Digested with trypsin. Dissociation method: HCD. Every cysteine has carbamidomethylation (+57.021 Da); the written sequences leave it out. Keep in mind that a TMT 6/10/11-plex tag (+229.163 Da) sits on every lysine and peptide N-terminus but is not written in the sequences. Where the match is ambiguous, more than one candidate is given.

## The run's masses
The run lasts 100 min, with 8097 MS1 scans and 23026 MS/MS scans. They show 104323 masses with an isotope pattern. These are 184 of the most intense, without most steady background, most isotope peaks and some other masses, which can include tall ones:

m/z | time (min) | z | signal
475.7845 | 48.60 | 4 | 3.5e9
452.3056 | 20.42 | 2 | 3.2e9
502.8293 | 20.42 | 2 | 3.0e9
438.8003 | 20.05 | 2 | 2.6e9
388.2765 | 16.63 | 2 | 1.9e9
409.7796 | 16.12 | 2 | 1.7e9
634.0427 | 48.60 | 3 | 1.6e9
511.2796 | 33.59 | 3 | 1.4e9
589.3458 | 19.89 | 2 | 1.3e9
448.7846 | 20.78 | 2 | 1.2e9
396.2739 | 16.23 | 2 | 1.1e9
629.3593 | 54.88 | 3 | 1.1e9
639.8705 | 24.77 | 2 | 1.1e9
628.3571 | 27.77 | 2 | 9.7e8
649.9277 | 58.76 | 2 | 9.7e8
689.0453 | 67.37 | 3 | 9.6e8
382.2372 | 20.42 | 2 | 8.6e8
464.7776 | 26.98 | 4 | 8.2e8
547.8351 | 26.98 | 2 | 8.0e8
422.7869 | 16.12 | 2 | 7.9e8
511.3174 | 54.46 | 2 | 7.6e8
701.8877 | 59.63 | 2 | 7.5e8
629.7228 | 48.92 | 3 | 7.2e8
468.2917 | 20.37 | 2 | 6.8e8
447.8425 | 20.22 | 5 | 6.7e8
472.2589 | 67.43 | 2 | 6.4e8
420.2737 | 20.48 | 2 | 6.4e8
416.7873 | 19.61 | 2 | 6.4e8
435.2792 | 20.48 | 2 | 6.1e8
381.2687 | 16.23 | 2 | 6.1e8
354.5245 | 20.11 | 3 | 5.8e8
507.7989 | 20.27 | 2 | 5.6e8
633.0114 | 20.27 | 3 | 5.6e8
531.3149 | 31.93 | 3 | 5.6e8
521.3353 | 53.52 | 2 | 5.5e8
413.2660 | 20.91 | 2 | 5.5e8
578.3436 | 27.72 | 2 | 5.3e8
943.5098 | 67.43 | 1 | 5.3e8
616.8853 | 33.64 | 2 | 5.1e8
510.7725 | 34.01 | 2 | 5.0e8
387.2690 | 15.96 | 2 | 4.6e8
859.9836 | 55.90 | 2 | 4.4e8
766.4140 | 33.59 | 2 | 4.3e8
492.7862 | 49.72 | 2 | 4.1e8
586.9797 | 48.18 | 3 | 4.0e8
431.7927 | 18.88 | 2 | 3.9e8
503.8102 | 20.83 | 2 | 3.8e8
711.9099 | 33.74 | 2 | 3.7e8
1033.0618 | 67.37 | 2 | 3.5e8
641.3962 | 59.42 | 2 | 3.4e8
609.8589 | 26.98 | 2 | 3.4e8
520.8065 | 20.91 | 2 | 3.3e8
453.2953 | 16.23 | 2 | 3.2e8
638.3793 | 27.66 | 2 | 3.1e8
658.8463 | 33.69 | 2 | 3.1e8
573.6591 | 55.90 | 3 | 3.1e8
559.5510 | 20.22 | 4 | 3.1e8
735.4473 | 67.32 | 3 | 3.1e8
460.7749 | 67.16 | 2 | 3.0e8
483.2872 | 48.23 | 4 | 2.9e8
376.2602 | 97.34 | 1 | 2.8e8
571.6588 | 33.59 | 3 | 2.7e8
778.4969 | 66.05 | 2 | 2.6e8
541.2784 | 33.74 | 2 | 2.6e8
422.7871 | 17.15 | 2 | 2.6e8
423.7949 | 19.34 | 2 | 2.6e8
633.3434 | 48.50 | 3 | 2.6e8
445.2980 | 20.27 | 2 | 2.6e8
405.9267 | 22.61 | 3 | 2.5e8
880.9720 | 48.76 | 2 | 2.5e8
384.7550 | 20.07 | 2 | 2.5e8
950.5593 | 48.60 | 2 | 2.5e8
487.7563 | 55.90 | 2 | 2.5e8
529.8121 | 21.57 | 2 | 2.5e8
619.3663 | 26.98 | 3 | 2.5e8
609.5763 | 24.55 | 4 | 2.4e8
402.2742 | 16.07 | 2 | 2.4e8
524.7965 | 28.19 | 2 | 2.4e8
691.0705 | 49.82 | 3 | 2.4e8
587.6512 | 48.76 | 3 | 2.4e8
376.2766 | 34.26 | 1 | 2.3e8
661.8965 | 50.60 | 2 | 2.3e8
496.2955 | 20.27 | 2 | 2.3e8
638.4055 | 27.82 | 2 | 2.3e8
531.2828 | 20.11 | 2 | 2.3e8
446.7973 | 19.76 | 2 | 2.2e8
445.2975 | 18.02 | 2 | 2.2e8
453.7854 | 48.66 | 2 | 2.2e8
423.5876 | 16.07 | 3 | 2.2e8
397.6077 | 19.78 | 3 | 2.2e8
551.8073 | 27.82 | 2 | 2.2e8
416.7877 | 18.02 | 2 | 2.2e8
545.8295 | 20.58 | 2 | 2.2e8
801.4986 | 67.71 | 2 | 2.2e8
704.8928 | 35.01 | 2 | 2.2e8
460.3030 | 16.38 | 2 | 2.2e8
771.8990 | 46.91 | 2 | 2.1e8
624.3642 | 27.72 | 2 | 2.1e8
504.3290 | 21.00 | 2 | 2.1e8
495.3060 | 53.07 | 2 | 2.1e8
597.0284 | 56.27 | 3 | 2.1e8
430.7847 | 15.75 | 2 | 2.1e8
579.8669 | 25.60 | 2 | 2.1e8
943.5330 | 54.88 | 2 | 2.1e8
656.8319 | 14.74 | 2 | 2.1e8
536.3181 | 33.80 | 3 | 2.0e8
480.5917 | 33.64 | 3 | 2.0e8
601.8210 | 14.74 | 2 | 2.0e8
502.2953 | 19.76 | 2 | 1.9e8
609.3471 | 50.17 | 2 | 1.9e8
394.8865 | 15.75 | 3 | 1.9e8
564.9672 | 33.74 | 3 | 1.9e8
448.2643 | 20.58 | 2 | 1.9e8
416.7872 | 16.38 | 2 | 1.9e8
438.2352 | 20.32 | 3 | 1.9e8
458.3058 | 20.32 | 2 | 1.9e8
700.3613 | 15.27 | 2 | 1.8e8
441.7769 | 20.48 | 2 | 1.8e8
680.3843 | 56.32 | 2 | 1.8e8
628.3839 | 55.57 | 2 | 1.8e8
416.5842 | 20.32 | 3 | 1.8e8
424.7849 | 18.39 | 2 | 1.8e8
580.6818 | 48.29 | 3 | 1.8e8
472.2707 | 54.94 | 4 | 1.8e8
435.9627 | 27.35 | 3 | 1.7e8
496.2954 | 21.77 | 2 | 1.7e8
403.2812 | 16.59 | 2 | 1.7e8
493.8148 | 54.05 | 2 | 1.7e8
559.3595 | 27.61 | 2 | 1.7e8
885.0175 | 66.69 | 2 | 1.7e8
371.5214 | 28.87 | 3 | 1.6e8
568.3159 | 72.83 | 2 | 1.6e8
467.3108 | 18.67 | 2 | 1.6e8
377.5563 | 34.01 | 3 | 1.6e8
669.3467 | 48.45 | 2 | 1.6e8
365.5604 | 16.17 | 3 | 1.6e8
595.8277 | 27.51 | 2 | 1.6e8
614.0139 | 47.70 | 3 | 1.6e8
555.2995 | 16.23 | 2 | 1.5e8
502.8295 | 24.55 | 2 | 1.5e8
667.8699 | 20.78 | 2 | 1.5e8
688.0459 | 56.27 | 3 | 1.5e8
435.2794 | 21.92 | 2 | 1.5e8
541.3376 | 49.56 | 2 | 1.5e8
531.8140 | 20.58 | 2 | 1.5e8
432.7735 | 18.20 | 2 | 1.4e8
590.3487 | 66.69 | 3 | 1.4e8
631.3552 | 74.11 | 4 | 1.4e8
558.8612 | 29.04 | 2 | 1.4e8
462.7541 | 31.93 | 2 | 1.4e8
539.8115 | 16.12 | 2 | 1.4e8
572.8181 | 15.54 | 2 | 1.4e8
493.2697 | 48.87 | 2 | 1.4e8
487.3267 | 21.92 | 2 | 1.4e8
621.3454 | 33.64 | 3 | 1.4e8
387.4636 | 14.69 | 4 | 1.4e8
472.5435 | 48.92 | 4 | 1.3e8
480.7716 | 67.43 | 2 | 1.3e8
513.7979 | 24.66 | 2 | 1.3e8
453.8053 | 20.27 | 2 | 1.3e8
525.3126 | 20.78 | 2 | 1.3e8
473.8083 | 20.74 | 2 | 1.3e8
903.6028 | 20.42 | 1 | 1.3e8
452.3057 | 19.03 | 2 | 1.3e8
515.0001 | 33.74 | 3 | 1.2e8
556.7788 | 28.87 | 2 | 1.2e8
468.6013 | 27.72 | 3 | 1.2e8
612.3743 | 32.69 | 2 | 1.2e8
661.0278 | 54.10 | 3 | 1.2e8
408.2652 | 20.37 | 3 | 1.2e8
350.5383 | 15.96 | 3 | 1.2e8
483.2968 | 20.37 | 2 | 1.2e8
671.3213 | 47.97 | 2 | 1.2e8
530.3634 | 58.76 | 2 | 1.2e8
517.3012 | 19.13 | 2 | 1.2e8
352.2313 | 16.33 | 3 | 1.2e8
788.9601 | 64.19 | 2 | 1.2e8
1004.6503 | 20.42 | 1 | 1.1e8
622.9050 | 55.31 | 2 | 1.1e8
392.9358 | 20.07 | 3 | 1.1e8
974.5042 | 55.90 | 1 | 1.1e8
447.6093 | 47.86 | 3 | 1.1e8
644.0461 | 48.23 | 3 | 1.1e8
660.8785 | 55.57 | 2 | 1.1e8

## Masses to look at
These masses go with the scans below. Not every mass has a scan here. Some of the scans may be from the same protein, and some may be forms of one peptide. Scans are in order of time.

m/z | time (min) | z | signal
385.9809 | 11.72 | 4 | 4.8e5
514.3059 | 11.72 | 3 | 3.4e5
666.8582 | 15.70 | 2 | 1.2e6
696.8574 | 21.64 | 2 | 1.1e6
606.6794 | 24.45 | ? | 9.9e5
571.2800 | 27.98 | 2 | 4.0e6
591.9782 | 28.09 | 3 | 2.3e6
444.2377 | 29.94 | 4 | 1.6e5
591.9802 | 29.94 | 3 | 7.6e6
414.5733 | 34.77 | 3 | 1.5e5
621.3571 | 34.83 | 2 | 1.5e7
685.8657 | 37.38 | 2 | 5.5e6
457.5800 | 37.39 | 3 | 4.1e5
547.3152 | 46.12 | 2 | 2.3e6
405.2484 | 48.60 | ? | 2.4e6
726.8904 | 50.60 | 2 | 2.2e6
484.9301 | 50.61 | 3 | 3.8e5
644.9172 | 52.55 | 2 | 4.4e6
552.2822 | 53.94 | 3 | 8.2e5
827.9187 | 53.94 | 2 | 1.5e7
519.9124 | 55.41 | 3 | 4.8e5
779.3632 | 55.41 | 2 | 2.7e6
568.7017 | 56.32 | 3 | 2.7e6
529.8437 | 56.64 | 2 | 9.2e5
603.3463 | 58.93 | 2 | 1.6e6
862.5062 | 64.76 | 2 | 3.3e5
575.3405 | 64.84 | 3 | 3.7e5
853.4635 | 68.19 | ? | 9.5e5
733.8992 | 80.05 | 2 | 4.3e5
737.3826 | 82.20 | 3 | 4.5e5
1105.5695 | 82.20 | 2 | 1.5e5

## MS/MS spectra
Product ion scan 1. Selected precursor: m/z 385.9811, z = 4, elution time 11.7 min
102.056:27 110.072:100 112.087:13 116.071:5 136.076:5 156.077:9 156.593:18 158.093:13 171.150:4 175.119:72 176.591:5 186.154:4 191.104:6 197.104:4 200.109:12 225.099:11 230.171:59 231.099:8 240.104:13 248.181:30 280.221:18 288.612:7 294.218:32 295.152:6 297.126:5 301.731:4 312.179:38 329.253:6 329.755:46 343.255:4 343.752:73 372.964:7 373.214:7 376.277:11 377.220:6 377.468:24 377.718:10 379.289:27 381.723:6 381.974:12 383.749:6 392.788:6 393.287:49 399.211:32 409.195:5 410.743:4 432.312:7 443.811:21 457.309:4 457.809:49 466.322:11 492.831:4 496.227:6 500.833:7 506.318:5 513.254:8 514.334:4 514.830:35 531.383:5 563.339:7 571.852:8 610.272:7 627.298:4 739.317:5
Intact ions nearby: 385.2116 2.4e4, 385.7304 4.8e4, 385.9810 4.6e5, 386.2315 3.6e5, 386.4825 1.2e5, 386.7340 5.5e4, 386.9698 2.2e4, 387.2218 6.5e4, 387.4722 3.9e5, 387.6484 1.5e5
Fragment matches: 102.056 -> E immonium; 110.072 -> H immonium; 112.087 -> R-NH3 immonium; 156.593 -> y2^2+; 158.093 -> y1-NH3; 175.119 -> y1; 191.104 -> y3-H2O^2+; 197.104 -> int(SH-CO); 200.109 -> y3^2+; 225.099 -> int(SH); 230.171 -> tag ion; 294.218 -> b1^2+; 295.152 -> y2-NH3; 312.179 -> y2; 343.752 -> b2^2+; 381.723 -> parent-NH3^4+; 393.287 -> b3^2+; 399.211 -> y3; 457.809 -> b4^2+; 496.227 -> y4-NH3; 506.318 -> b5-NH3^2+; 513.254 -> y4; 514.830 -> b5^2+; 563.339 -> b6-NH3^2+; 571.852 -> b6^2+; 610.272 -> y5-NH3; 627.298 -> y5; 739.317 -> y6-NH3
Top candidate: KVVENNSHR
Posterior probability: 99%

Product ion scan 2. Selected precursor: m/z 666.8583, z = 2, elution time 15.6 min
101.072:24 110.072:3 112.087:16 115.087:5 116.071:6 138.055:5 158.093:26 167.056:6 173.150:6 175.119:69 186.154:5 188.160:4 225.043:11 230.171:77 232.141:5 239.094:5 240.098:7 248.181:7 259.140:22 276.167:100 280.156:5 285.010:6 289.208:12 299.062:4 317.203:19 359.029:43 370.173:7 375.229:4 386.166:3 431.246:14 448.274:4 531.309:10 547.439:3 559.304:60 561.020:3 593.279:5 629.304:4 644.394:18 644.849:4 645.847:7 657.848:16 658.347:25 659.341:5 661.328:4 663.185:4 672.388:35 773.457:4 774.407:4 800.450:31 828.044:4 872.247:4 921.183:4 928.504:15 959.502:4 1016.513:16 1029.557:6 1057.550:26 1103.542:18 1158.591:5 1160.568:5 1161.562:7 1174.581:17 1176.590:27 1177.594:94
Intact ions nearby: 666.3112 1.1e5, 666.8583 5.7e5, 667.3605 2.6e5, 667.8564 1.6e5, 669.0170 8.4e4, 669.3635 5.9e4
Fragment matches: 101.072 -> Q immonium; 112.087 -> R-NH3 immonium; 158.093 -> y1-NH3; 175.119 -> y1; 230.171 -> tag ion; 259.140 -> y2-NH3; 276.167 -> y2; 289.208 -> a1; 317.203 -> b1; 386.166 -> int(QQE); 431.246 -> b3; 531.309 -> a4; 559.304 -> b4; 644.394 -> a5; 657.848 -> parent-H2O^2+; 658.347 -> parent-NH3^2+; 661.328 -> y5; 672.388 -> b5; 774.407 -> y6; 800.450 -> b6; 928.504 -> b7; 1016.513 -> y9; 1029.557 -> a8; 1057.550 -> b8; 1158.591 -> b9
Top candidate: SGGQIQQETR
Posterior probability: 99%

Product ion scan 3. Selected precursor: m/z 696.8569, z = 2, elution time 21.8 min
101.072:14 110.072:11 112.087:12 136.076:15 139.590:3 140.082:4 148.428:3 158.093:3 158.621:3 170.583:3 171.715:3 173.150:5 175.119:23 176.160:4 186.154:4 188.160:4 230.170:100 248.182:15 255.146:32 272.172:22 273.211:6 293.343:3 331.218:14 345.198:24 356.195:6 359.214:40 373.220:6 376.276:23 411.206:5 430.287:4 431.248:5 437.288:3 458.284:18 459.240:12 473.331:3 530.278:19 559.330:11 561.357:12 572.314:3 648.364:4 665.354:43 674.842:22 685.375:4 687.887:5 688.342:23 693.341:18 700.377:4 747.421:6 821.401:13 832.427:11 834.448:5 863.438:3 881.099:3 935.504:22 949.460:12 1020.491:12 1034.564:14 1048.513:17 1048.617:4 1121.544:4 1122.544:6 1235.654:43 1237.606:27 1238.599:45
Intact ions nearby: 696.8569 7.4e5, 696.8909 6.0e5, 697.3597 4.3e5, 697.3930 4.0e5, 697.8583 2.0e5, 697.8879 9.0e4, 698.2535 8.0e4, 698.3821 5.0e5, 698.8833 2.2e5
Fragment matches: 101.072 -> Q immonium; 112.087 -> R-NH3 immonium; 136.076 -> Y immonium; 158.093 -> y1-NH3; 175.119 -> y1; 230.170 -> tag ion; 255.146 -> y2-NH3; 272.172 -> y2; 345.198 -> b1; 356.195 -> y3-NH3; 373.220 -> y3; 431.248 -> a2; 459.240 -> b2; 530.278 -> b3; 572.314 -> y5; 688.342 -> parent-NH3^2+; 693.341 -> b4; 700.377 -> y6; 821.401 -> b5; 863.438 -> y7; 949.460 -> b6; 1020.491 -> b7; 1048.513 -> y9; 1121.544 -> b8
Top candidate: DNAYQQATPR
Posterior probability: 99%

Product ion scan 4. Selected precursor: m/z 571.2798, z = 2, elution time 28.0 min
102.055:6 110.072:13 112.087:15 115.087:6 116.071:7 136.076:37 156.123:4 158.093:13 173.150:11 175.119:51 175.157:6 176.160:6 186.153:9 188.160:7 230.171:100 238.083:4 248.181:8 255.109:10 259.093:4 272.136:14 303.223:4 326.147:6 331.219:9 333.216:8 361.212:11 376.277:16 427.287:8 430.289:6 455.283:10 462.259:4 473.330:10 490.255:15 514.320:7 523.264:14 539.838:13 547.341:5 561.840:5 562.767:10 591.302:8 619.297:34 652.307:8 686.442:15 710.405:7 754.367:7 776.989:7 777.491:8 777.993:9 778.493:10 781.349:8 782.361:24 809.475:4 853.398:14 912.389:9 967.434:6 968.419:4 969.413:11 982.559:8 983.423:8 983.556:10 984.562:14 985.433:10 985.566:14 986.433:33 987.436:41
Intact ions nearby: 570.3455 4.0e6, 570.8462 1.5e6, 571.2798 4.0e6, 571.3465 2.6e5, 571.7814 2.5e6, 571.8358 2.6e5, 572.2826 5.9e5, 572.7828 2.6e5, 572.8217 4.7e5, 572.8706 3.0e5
Fragment matches: 102.055 -> E immonium; 112.087 -> R-NH3 immonium; 136.076 -> Y immonium; 158.093 -> y1-NH3; 175.119 -> y1; 230.171 -> tag ion; 272.136 -> y2-NH3; 333.216 -> a1; 361.212 -> b1; 462.259 -> a2; 490.255 -> b2; 523.264 -> y4; 562.767 -> parent-NH3^2+; 591.302 -> a3; 619.297 -> b3; 652.307 -> y5; 754.367 -> a4; 781.349 -> y6; 782.361 -> b4; 853.398 -> b5; 967.434 -> b6
Top candidate: MEEYANR
Posterior probability: 99%

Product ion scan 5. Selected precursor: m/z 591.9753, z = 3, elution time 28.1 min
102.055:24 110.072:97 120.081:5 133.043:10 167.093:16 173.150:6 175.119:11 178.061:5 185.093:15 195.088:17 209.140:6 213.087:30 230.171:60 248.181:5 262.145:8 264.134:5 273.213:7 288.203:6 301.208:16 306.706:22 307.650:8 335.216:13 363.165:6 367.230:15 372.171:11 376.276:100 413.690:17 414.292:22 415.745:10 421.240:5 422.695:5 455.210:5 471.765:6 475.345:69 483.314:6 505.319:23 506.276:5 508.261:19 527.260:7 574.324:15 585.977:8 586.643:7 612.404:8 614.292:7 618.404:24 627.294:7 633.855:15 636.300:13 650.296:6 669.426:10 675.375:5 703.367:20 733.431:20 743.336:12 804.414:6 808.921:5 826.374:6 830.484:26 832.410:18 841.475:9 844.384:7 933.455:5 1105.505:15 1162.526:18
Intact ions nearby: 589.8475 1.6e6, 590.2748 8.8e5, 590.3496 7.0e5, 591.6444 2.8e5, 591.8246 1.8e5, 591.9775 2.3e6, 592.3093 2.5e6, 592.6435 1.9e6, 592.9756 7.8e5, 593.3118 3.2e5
Fragment matches: 102.055 -> E immonium; 110.072 -> H immonium; 133.043 -> C(cam) immonium; 167.093 -> int(GH-CO); 195.088 -> int(GH); 230.171 -> tag ion; 273.213 -> a1; 301.208 -> b1; 306.706 -> y3^2+; 335.216 -> y4^2+; 376.276 -> y1; 414.292 -> b2; 421.240 -> y6^2+; 471.765 -> y7^2+; 475.345 -> y2; 574.324 -> b3; 585.977 -> parent-H2O^3+; 612.404 -> y3; 650.296 -> b10^2+; 669.426 -> y4; 675.375 -> a4; 703.367 -> b4; 804.414 -> a5; 832.410 -> b5; 841.475 -> y6; 933.455 -> b6; 1105.505 -> b8; 1162.526 -> b9
Top candidate: AICEETGN[+0.9840]GHVK
Posterior probability: 90%

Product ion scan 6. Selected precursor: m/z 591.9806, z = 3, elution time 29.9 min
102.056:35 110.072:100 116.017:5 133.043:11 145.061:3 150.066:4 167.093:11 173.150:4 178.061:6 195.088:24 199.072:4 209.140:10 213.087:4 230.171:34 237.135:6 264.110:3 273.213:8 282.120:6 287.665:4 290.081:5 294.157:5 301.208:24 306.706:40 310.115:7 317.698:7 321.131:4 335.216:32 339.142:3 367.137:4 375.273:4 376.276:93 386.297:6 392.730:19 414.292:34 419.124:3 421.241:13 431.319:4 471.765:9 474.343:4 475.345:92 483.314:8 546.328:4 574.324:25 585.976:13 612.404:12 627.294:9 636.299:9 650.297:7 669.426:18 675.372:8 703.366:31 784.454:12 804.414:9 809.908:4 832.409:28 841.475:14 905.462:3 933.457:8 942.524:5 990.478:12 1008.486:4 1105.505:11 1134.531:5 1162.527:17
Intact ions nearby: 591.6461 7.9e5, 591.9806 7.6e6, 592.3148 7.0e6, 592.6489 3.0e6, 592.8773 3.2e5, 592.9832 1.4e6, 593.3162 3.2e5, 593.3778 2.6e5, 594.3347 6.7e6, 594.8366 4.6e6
Same precursor as scan 5, but 2 min later. Shared peaks include scan 5's y2, y3, y3^2+, y4, y4^2+, y6, y6^2+ and y7^2+.
Fragment matches: 102.056 -> E immonium; 110.072 -> H immonium; 133.043 -> C(cam) immonium; 167.093 -> int(GH-CO); 195.088 -> int(GH); 209.140 -> int(HV-CO); 230.171 -> tag ion; 237.135 -> int(HV); 273.213 -> a1; 290.081 -> int(CE); 294.157 -> int(GHV); 301.208 -> b1; 306.706 -> y3^2+; 310.115 -> int(N[+0.9840]GH); 335.216 -> y4^2+; 367.137 -> int(GN[+0.9840]GH); 376.276 -> y1; 386.297 -> a2; 392.730 -> y5^2+; 414.292 -> b2; 419.124 -> int(CEE); 421.241 -> y6^2+; 471.765 -> y7^2+; 475.345 -> y2; 546.328 -> a3; 574.324 -> b3; 585.976 -> parent-H2O^3+; 612.404 -> y3; 650.297 -> b10^2+; 669.426 -> y4; 675.372 -> a4; 703.366 -> b4; 784.454 -> y5; 804.414 -> a5; 832.409 -> b5; 841.475 -> y6; 905.462 -> a6; 933.457 -> b6; 942.524 -> y7; 990.478 -> b7; 1105.505 -> b8; 1134.531 -> a9; 1162.527 -> b9
Top candidate: AICEETGN[+0.9840]GHVK
Posterior probability: 99%

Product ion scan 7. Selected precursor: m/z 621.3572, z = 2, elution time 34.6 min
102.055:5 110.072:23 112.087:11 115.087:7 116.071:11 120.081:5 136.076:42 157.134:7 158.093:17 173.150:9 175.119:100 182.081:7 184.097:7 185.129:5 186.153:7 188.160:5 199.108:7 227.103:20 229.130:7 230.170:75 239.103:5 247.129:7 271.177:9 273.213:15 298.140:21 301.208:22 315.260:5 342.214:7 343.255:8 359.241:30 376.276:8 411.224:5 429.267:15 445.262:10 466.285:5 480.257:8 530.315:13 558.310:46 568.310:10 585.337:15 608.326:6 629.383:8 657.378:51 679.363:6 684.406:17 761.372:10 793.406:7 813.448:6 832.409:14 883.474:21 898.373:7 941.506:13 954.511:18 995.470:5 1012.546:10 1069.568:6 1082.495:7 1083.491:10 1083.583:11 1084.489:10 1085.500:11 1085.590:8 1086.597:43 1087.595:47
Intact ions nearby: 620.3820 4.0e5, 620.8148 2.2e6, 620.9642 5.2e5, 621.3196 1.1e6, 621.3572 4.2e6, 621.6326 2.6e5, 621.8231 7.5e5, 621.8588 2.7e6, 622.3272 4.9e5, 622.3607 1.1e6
Fragment matches: 102.055 -> E immonium; 112.087 -> R-NH3 immonium; 157.134 -> int(AI-CO); 158.093 -> y1-NH3; 175.119 -> y1; 185.129 -> int(AI); 199.108 -> int(PE-CO); 227.103 -> int(PE); 230.170 -> tag ion; 271.177 -> y2-NH3; 273.213 -> a1; 298.140 -> int(PEA); 301.208 -> b1; 342.214 -> y3-NH3; 359.241 -> y3; 411.224 -> int(PEAI); 429.267 -> b2; 530.315 -> a3; 558.310 -> b3; 568.310 -> y5-NH3; 585.337 -> y5; 629.383 -> a4; 657.378 -> b4; 684.406 -> y6; 813.448 -> y7; 883.474 -> b6; 941.506 -> y8; 954.511 -> b7
Top candidate: AQEVPEAIR
Posterior probability: 99%
Looks chimeric with: ICEEAYAR (2+, m/z 620.81): 480.257 -> y4; 761.372 -> b4; 832.409 -> b5; 898.373 -> y7; 995.470 -> b6

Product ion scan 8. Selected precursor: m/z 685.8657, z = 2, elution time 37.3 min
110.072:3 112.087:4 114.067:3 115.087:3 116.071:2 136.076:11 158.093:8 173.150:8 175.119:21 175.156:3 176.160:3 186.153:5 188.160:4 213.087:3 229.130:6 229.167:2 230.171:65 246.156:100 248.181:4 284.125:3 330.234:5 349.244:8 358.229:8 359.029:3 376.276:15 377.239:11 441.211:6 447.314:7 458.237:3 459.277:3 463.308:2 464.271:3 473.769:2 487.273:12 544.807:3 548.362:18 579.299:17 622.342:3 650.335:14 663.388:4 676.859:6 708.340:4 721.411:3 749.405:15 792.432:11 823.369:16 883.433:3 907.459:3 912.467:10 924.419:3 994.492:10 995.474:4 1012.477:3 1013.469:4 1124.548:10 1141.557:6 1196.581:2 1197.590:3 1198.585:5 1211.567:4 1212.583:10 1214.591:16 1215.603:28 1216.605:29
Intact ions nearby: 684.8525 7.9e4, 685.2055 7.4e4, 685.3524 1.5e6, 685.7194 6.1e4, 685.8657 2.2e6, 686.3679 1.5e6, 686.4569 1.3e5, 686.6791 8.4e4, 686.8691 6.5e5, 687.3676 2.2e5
Fragment matches: 230.171 -> tag ion; 349.244 -> a1; 376.276 -> y1; 377.239 -> b1; 447.314 -> y2; 464.271 -> b2; 548.362 -> y3; 579.299 -> b3; 663.388 -> y4; 676.859 -> parent-H2O^2+; 708.340 -> b4; 792.432 -> y5; 823.369 -> b5; 907.459 -> y6; 924.419 -> b6; 994.492 -> y7
Top candidate: FSDEDTAK
Posterior probability: 99%

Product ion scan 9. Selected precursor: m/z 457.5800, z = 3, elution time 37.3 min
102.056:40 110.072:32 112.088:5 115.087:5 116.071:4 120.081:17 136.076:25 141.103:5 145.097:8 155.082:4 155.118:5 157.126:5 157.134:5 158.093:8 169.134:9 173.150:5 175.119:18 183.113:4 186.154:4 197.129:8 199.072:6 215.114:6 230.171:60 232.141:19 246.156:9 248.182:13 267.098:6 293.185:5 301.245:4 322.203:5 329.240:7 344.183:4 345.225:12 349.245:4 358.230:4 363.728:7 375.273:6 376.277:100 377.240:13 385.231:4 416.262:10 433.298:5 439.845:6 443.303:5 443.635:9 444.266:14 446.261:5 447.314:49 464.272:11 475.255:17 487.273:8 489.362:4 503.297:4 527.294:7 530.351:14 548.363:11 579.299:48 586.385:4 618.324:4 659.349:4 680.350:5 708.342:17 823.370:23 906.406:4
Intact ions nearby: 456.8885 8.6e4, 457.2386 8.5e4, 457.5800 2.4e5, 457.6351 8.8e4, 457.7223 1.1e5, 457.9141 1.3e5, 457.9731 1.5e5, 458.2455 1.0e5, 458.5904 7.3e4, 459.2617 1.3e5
The same neutral mass as scan 8, at another charge and at about the same time. The peaks in common include that scan's b1, b2, b3, b4, b5, y1, y2 and y3.
Fragment matches: 102.056 -> E immonium; 120.081 -> F immonium; 230.171 -> tag ion; 349.245 -> a1; 376.277 -> y1; 377.240 -> b1; 446.261 -> b2-H2O; 447.314 -> y2; 464.272 -> b2; 530.351 -> y3-H2O; 548.363 -> y3; 579.299 -> b3; 680.350 -> a4; 708.342 -> b4; 823.370 -> b5; 906.406 -> b6-H2O
Top candidate: FSDEDTAK
Posterior probability: 99%

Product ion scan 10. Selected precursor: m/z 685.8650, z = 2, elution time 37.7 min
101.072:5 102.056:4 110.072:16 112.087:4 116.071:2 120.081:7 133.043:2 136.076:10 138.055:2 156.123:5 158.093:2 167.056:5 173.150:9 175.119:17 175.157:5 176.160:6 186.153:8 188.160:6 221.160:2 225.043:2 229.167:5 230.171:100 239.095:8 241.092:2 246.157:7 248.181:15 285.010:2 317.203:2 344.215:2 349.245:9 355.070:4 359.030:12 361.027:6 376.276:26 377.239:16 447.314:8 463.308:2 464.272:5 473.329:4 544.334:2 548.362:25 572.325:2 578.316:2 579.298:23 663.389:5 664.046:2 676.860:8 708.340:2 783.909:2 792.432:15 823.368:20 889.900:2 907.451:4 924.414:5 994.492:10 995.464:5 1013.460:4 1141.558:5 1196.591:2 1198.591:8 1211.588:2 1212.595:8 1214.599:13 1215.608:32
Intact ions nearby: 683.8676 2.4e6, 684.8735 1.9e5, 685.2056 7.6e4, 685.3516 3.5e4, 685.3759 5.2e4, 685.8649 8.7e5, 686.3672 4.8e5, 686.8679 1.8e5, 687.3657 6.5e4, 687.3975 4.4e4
Same precursor as scan 8 and at about the same time. The peaks in common include scan 8's b6, y1, y2, y3, y4, y5, y6 and y7.
Fragment matches: 102.056 -> E immonium; 120.081 -> F immonium; 230.171 -> tag ion; 349.245 -> a1; 376.276 -> y1; 377.239 -> b1; 447.314 -> y2; 464.272 -> b2; 548.362 -> y3; 579.298 -> b3; 663.389 -> y4; 676.860 -> parent-H2O^2+; 708.340 -> b4; 792.432 -> y5; 823.368 -> b5; 907.451 -> y6; 924.414 -> b6; 994.492 -> y7
Top candidate: FSDEDTAK
Posterior probability: 99%

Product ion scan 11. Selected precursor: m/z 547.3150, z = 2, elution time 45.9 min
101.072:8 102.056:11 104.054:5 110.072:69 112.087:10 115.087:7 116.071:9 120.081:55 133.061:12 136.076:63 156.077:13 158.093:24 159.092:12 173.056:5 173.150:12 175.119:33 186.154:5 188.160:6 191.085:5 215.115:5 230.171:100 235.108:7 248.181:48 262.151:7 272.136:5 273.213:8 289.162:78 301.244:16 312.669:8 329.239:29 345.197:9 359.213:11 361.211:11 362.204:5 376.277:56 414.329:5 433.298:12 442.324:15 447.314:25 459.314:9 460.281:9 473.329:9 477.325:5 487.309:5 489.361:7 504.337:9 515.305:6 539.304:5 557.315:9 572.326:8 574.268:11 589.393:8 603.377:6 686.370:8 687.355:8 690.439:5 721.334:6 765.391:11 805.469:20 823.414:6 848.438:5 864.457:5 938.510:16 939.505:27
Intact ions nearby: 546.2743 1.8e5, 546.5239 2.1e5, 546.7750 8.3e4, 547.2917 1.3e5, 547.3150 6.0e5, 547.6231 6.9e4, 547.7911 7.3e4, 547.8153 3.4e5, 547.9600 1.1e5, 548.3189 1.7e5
Fragment matches: 112.087 -> R-NH3 immonium; 120.081 -> F immonium; 158.093 -> y1-NH3; 175.119 -> y1; 215.115 -> y2-NH3; 230.171 -> tag ion; 272.136 -> y3-NH3; 289.162 -> y3; 301.244 -> a1; 329.239 -> b1; 414.329 -> a2; 442.324 -> b2; 589.393 -> b3; 690.439 -> b4; 765.391 -> y7; 805.469 -> b5
Top candidate: VIFTDGGR
Posterior probability: 98%

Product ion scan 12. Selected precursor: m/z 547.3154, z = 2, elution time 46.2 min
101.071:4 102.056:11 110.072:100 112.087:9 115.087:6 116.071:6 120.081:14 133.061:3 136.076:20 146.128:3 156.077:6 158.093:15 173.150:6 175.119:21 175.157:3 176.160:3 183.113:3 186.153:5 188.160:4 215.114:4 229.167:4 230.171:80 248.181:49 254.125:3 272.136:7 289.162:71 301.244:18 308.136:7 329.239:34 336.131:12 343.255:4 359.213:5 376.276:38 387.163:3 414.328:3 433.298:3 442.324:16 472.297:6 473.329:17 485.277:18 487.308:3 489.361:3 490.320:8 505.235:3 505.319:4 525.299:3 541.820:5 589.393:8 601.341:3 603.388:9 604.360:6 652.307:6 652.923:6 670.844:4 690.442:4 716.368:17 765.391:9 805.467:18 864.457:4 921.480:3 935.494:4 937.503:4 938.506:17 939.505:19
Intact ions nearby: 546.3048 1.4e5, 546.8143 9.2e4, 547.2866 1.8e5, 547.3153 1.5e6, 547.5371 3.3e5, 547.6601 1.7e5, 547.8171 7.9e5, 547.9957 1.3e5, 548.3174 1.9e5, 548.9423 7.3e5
The same precursor as scan 11 and at about the same time. The peaks in common include that scan's b1, b2, b3, b4, b5, y1, y3 and y7.
Fragment matches: 112.087 -> R-NH3 immonium; 120.081 -> F immonium; 158.093 -> y1-NH3; 175.119 -> y1; 215.114 -> y2-NH3; 230.171 -> tag ion; 272.136 -> y3-NH3; 289.162 -> y3; 301.244 -> a1; 329.239 -> b1; 387.163 -> y4-NH3; 414.328 -> a2; 442.324 -> b2; 505.235 -> y5; 589.393 -> b3; 652.307 -> y6; 690.442 -> b4; 765.391 -> y7; 805.467 -> b5
Top candidate: VIFTDGGR
Posterior probability: 99%

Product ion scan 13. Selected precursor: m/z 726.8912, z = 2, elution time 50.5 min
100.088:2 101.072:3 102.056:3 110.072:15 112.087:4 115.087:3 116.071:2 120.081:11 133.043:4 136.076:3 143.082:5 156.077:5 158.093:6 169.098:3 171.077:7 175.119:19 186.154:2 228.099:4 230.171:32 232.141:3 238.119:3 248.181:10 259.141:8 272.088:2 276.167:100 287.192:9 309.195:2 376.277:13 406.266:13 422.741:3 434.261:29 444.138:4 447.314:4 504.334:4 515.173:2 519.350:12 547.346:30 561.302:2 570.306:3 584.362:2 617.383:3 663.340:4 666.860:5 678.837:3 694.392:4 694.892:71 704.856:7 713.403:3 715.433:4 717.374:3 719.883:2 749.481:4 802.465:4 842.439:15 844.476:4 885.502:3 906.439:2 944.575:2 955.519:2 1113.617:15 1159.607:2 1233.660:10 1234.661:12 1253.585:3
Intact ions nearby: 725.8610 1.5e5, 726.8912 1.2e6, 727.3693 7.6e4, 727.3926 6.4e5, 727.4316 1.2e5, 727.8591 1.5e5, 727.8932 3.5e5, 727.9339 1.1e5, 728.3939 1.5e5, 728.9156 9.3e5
Fragment matches: 112.087 -> R-NH3 immonium; 120.081 -> F immonium; 158.093 -> y1-NH3; 169.098 -> int(PA); 175.119 -> y1; 230.171 -> tag ion; 259.141 -> y2-NH3; 276.167 -> y2; 287.192 -> b1; 406.266 -> a2; 434.261 -> b2; 519.350 -> a3; 547.346 -> b3; 694.892 -> parent-CH4SO^2+; 715.433 -> b5; 802.465 -> b6; 842.439 -> y8-CH4SO; 885.502 -> b7-CH4SO; 906.439 -> y8; 955.519 -> y9-CH4SO; 1113.617 -> b9-CH4SO; 1159.607 -> b9-H2O
Top candidate: GFIPASM[+15.9949]IDTR
Posterior probability: 99%

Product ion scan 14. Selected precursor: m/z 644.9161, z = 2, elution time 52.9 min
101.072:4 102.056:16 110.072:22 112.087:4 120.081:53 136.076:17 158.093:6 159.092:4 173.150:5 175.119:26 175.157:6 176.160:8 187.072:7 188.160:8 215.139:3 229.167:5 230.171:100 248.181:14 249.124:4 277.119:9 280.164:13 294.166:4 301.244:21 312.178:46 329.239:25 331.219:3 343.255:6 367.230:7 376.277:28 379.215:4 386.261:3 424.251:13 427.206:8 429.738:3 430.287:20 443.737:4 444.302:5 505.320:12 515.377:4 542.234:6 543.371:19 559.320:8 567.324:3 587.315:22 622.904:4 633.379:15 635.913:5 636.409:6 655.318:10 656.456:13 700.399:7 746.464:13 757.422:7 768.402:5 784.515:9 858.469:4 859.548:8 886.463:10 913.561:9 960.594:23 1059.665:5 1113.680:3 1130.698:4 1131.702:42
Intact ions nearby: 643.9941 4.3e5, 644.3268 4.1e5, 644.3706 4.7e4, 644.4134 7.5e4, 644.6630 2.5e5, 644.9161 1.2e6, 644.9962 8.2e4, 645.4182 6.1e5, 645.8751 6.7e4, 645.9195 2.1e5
Fragment matches: 101.072 -> Q immonium; 102.056 -> E immonium; 230.171 -> tag ion; 343.255 -> b1; 376.277 -> y1; 444.302 -> b2; 505.320 -> y2; 515.377 -> a3; 543.371 -> b3; 633.379 -> y3; 635.913 -> parent-H2O^2+; 636.409 -> parent-NH3^2+; 656.456 -> b4; 746.464 -> y4; 784.515 -> b5; 913.561 -> b6
Top candidate: LTVIQEK
Posterior probability: 80%

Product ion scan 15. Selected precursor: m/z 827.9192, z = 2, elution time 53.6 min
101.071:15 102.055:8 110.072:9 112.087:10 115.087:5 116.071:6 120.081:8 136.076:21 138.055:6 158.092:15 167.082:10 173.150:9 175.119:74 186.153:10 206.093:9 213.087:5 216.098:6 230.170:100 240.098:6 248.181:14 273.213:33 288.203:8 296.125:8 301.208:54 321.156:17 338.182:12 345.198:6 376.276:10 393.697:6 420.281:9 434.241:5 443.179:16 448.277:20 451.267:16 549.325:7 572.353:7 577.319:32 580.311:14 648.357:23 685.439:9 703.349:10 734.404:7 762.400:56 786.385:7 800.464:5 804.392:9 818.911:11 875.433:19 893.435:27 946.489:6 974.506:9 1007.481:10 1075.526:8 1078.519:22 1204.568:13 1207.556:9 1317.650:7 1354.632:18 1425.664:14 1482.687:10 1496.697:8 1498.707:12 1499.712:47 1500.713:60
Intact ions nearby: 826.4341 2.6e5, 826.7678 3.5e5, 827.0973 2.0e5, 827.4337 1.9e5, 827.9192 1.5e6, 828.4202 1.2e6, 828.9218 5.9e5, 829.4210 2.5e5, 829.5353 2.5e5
Fragment matches: 102.055 -> E immonium; 112.087 -> R-NH3 immonium; 120.081 -> F immonium; 136.076 -> Y immonium; 158.092 -> y1-NH3; 175.119 -> y1; 230.170 -> tag ion; 273.213 -> a1; 301.208 -> b1; 321.156 -> y2-NH3; 338.182 -> y2; 420.281 -> a2; 434.241 -> y3-NH3; 443.179 -> int(PSEE); 448.277 -> b2; 451.267 -> y3; 549.325 -> a3; 577.319 -> b3; 580.311 -> y4; 648.357 -> b4; 734.404 -> a5; 762.400 -> b5; 818.911 -> parent-H2O^2+; 875.433 -> y7-H2O; 893.435 -> y7; 946.489 -> b7; 1007.481 -> y8; 1075.526 -> b8; 1078.519 -> y9; 1204.568 -> b9; 1207.556 -> y10; 1317.650 -> b10; 1354.632 -> y11
Top candidate: AFEANPSEELYR
Posterior probability: 99%

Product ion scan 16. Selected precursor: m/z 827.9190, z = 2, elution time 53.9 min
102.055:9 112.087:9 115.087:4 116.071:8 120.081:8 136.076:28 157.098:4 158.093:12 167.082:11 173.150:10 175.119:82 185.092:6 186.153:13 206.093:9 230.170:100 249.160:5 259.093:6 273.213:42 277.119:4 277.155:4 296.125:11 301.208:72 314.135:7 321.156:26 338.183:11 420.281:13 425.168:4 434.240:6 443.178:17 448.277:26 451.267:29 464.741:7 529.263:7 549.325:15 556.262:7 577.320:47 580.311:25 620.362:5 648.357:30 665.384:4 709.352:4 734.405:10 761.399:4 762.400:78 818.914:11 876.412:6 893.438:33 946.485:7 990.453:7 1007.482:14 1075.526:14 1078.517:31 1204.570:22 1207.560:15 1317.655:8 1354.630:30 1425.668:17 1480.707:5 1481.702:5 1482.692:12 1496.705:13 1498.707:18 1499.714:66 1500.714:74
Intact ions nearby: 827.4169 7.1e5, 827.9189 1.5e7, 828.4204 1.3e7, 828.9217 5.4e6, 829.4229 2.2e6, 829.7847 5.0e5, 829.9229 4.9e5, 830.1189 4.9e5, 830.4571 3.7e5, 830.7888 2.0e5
Same precursor as scan 15 and at about the same time. Recurring here: scan 15's y2, y3, y4, y7, y8, y9, y10 and y11.
Fragment matches: 102.055 -> E immonium; 112.087 -> R-NH3 immonium; 120.081 -> F immonium; 136.076 -> Y immonium; 157.098 -> int(PS-CO); 158.093 -> y1-NH3; 167.082 -> int(PS-H2O); 175.119 -> y1; 185.092 -> int(PS); 230.170 -> tag ion; 249.160 -> int(LY-CO); 259.093 -> int(EE); 273.213 -> a1; 277.119 -> int(FE); 277.155 -> int(LY); 296.125 -> int(PSE-H2O); 301.208 -> b1; 314.135 -> int(PSE); 321.156 -> y2-NH3; 338.183 -> y2; 420.281 -> a2; 434.240 -> y3-NH3; 443.178 -> int(PSEE); 448.277 -> b2; 451.267 -> y3; 549.325 -> a3; 556.262 -> int(PSEEL); 577.320 -> b3; 580.311 -> y4; 620.362 -> a4; 648.357 -> b4; 709.352 -> y5; 734.405 -> a5; 762.400 -> b5; 818.914 -> parent-H2O^2+; 876.412 -> y7-NH3; 893.438 -> y7; 946.485 -> b7; 990.453 -> y8-NH3; 1007.482 -> y8; 1075.526 -> b8; 1078.517 -> y9; 1204.570 -> b9; 1207.560 -> y10; 1317.655 -> b10; 1354.630 -> y11; 1480.707 -> b11; 1481.702 -> b11 13C
Top candidate: AFEANPSEELYR
Posterior probability: 99%

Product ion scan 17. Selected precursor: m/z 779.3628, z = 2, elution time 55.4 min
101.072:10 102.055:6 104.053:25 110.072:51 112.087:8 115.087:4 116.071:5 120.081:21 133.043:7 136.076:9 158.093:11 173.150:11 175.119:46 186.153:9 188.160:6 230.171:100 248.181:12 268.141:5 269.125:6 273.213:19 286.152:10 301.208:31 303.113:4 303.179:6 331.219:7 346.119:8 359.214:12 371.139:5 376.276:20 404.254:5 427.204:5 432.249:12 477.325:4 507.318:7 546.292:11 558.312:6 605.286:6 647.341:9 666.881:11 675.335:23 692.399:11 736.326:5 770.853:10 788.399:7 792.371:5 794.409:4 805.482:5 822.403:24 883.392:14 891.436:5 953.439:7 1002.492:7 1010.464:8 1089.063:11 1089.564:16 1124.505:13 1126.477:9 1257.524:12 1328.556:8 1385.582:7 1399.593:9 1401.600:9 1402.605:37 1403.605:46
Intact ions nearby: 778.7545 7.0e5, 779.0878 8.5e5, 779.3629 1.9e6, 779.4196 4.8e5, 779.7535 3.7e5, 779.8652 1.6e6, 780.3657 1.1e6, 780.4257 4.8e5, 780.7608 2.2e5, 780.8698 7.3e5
Fragment matches: 101.072 -> Q immonium; 102.055 -> E immonium; 104.053 -> M immonium; 112.087 -> R-NH3 immonium; 120.081 -> F immonium; 158.093 -> y1-NH3; 175.119 -> y1; 230.171 -> tag ion; 273.213 -> a1; 286.152 -> y2-NH3; 301.208 -> b1; 303.113 -> int(MGN); 303.179 -> y2; 404.254 -> a2; 432.249 -> b2; 546.292 -> b3; 605.286 -> y5; 647.341 -> a4; 675.335 -> b4; 736.326 -> y6; 770.853 -> parent-NH3^2+; 794.409 -> a5; 822.403 -> b5; 883.392 -> y7; 953.439 -> b6; 1010.464 -> b7; 1124.505 -> b8; 1126.477 -> y9; 1257.524 -> y10
Top candidate: AMNEFMGNMQR
Posterior probability: 99%

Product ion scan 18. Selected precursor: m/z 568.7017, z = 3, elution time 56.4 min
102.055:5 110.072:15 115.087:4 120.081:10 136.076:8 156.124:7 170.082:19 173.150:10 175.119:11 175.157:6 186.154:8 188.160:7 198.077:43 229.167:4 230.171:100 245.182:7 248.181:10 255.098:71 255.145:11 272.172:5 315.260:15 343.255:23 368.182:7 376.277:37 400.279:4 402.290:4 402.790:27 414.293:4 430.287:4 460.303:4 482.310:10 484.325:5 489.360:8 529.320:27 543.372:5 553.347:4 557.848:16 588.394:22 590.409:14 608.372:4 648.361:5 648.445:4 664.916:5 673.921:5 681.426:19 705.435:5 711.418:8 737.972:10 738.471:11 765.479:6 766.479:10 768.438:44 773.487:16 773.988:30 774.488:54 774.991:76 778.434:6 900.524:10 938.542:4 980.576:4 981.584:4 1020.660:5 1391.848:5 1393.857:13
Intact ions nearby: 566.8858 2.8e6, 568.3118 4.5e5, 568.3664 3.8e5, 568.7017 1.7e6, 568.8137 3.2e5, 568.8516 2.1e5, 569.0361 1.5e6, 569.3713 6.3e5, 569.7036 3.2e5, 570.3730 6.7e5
Fragment matches: 230.171 -> tag ion; 245.182 -> y2^2+; 315.260 -> a1; 343.255 -> b1; 376.277 -> y1; 414.293 -> b2; 489.360 -> y2; 529.320 -> b3; 557.848 -> b6^2+; 588.394 -> y6^2+; 590.409 -> y3; 608.372 -> b7^2+; 664.916 -> b8^2+; 681.426 -> y8^2+; 705.435 -> y4
Top candidate: LADIKDTIK
Posterior probability: 99%

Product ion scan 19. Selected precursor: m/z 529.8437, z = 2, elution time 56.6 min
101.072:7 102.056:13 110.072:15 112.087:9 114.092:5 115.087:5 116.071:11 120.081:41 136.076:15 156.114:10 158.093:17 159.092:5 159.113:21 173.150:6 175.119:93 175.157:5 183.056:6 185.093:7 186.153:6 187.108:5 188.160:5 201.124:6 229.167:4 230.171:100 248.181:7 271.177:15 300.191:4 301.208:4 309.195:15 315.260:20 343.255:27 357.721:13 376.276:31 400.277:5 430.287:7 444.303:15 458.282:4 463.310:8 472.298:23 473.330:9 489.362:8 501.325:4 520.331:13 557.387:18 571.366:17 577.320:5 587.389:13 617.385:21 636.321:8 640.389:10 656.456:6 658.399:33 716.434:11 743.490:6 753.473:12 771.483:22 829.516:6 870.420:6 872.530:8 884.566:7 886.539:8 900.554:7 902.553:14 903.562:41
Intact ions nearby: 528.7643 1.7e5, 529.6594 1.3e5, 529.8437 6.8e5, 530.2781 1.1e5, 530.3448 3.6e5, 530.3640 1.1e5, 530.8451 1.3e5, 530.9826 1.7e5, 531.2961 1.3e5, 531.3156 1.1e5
Fragment matches: 102.056 -> E immonium; 112.087 -> R-NH3 immonium; 158.093 -> y1-NH3; 175.119 -> y1; 230.171 -> tag ion; 271.177 -> y2-NH3; 300.191 -> int(VSL); 315.260 -> a1; 343.255 -> b1; 444.303 -> a2; 472.298 -> b2; 571.366 -> b3; 587.389 -> y5; 640.389 -> b4-H2O; 658.399 -> b4; 716.434 -> y6; 743.490 -> a5; 753.473 -> b5-H2O; 771.483 -> b5; 884.566 -> b6
Top candidate: IEVSLIR
Posterior probability: 85%

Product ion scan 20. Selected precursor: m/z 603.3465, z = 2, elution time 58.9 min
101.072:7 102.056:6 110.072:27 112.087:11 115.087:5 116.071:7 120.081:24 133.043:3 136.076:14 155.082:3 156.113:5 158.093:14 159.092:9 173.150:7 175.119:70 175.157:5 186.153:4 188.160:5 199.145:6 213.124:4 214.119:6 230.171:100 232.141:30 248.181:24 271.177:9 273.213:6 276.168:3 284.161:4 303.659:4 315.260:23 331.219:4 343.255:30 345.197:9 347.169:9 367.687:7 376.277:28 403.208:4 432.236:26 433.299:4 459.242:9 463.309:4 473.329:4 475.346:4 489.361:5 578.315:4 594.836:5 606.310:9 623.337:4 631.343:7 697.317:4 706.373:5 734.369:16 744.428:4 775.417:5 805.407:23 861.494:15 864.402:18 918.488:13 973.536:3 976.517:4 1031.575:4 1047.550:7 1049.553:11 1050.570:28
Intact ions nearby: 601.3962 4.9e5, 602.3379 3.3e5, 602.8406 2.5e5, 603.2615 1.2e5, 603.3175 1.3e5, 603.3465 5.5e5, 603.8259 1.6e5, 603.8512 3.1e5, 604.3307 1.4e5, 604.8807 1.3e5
Fragment matches: 101.072 -> Q immonium; 112.087 -> R-NH3 immonium; 120.081 -> F immonium; 158.093 -> y1-NH3; 175.119 -> y1; 230.171 -> tag ion; 271.177 -> y2-NH3; 345.197 -> b1; 459.242 -> b2; 578.315 -> a3; 594.836 -> parent-NH3^2+; 606.310 -> b3; 706.373 -> a4; 734.369 -> b4; 805.407 -> b5; 861.494 -> y7; 918.488 -> b6; 1031.575 -> b7
Top candidate: DNFQALLR
Posterior probability: 99%

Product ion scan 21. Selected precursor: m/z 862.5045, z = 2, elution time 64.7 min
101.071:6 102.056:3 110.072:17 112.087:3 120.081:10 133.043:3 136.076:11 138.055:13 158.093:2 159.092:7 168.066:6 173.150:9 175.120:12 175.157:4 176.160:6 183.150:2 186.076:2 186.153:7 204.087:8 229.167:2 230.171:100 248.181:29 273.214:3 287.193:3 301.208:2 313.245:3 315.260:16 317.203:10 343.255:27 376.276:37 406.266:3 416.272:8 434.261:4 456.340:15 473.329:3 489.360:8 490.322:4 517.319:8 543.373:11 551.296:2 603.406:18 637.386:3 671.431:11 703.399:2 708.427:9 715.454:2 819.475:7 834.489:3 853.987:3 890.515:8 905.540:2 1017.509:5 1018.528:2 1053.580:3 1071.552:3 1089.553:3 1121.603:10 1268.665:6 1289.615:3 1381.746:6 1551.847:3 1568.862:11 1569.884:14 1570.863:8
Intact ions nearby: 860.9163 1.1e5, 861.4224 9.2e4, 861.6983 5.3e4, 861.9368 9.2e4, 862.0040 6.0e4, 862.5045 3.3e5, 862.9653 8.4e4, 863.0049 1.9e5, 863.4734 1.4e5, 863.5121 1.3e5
Fragment matches: 101.071 -> Q immonium; 136.076 -> Y immonium; 230.171 -> tag ion; 315.260 -> a1; 343.255 -> b1; 376.276 -> y1; 456.340 -> b2; 489.360 -> y2; 543.373 -> b3; 603.406 -> y3; 671.431 -> b4; 819.475 -> y5; 834.489 -> b5; 853.987 -> parent-NH3^2+; 890.515 -> y6; 905.540 -> b6; 1053.580 -> y7; 1121.603 -> b8; 1268.665 -> y9; 1381.746 -> y10
Top candidate: LLSQYATDNLK
Posterior probability: 99%

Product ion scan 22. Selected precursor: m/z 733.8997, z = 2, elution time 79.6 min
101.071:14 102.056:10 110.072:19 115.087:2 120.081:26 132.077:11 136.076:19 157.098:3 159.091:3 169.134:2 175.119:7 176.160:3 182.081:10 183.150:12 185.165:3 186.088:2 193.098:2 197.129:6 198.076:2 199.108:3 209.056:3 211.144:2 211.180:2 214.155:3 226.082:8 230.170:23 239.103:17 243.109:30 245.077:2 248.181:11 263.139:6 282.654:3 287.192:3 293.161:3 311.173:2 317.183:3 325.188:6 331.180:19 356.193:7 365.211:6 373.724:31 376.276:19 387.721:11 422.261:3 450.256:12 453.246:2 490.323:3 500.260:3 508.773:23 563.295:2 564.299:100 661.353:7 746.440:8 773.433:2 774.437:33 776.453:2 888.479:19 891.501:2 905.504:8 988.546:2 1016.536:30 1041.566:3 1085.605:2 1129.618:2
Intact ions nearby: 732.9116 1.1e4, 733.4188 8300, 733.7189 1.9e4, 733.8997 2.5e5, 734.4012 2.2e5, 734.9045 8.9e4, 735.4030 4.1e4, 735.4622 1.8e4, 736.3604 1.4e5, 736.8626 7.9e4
Fragment matches: 101.071 -> Q immonium; 136.076 -> Y immonium; 182.081 -> y1; 230.170 -> tag ion; 239.103 -> y2; 287.192 -> b1; 325.188 -> int(NPI); 356.193 -> int(INQ); 422.261 -> a2; 450.256 -> b2; 453.246 -> int(PINQ); 564.299 -> b3; 661.353 -> b4; 746.440 -> a5; 774.437 -> b5; 888.479 -> b6; 988.546 -> a7; 1016.536 -> b7; 1129.618 -> b8
Top candidate: GYNPINQIVGY
Posterior probability: 99%

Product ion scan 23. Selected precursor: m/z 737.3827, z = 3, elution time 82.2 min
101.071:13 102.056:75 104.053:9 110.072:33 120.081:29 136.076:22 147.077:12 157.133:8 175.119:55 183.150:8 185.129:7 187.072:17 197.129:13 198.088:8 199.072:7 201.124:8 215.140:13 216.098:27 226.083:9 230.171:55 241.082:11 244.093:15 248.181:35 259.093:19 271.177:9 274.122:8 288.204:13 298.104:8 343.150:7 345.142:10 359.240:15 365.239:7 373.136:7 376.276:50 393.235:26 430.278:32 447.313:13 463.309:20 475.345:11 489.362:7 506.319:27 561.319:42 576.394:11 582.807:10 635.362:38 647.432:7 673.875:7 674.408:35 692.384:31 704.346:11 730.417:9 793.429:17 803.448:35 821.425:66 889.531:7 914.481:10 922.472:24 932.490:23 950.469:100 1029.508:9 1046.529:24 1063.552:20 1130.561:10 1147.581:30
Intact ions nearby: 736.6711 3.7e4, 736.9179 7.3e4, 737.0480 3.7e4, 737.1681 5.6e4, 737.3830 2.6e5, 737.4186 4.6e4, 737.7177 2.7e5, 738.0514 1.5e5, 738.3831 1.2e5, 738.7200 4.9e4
Fragment matches: 102.056 -> E immonium; 104.053 -> M immonium; 136.076 -> Y immonium; 157.133 -> int(AI-CO); 175.119 -> y1; 185.129 -> int(AI); 187.072 -> int(EG); 197.129 -> int(IT-H2O); 198.088 -> int(TN-H2O); 215.140 -> int(IT); 216.098 -> int(TN); 226.083 -> int(NE-H2O); 230.171 -> tag ion; 241.082 -> int(EE-H2O); 244.093 -> int(NE); 259.093 -> int(EE); 271.177 -> y2-NH3; 274.122 -> int(MAA); 288.204 -> y2; 345.142 -> int(TNE); 359.240 -> y3; 365.239 -> a1; 373.136 -> int(NEE); 393.235 -> b1; 430.278 -> y4; 506.319 -> b2; 561.319 -> y5; 635.362 -> b3; 674.408 -> y6; 692.384 -> b4; 793.429 -> a5; 803.448 -> y7; 821.425 -> b5; 914.481 -> y8-H2O; 922.472 -> a6; 932.490 -> y8; 950.469 -> b6; 1029.508 -> y9-NH3; 1046.529 -> y9; 1063.552 -> b7; 1130.561 -> y10-NH3; 1147.581 -> y10
Top candidate: YLEGEEITNEELMAAIR
Posterior probability: 99%

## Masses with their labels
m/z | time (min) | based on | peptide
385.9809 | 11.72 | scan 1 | KVVENNSHR
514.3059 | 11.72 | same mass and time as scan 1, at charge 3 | KVVENNSHR
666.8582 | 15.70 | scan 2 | SGGQIQQETR
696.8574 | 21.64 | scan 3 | DNAYQQATPR
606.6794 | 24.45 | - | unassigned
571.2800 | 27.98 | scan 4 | MEEYANR
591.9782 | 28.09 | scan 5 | AICEETGN[+0.9840]GHVK
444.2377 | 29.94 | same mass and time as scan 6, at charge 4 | AICEETGN[+0.9840]GHVK
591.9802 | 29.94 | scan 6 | AICEETGN[+0.9840]GHVK
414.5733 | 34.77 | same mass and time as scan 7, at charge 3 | AQEVPEAIR
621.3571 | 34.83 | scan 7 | AQEVPEAIR
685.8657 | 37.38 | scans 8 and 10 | FSDEDTAK
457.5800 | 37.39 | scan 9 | FSDEDTAK
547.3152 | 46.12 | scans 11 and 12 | VIFTDGGR
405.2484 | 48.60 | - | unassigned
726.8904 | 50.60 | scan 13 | GFIPASM[+15.9949]IDTR
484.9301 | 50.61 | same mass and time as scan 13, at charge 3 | GFIPASM[+15.9949]IDTR
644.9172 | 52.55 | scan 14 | LTVIQEK (uncertain)
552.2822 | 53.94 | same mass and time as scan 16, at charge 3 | AFEANPSEELYR
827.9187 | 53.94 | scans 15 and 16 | AFEANPSEELYR
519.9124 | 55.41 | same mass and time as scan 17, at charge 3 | AMNEFMGNMQR
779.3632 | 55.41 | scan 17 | AMNEFMGNMQR
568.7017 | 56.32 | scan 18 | LADIKDTIK
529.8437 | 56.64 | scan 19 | IEVSLIR
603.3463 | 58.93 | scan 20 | DNFQALLR
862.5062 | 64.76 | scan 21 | LLSQYATDNLK
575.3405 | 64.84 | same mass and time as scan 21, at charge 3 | LLSQYATDNLK
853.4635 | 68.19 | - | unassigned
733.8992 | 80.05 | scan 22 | GYNPINQIVGY
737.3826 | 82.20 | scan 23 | YLEGEEITNEELMAAIR
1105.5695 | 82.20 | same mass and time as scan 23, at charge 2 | YLEGEEITNEELMAAIR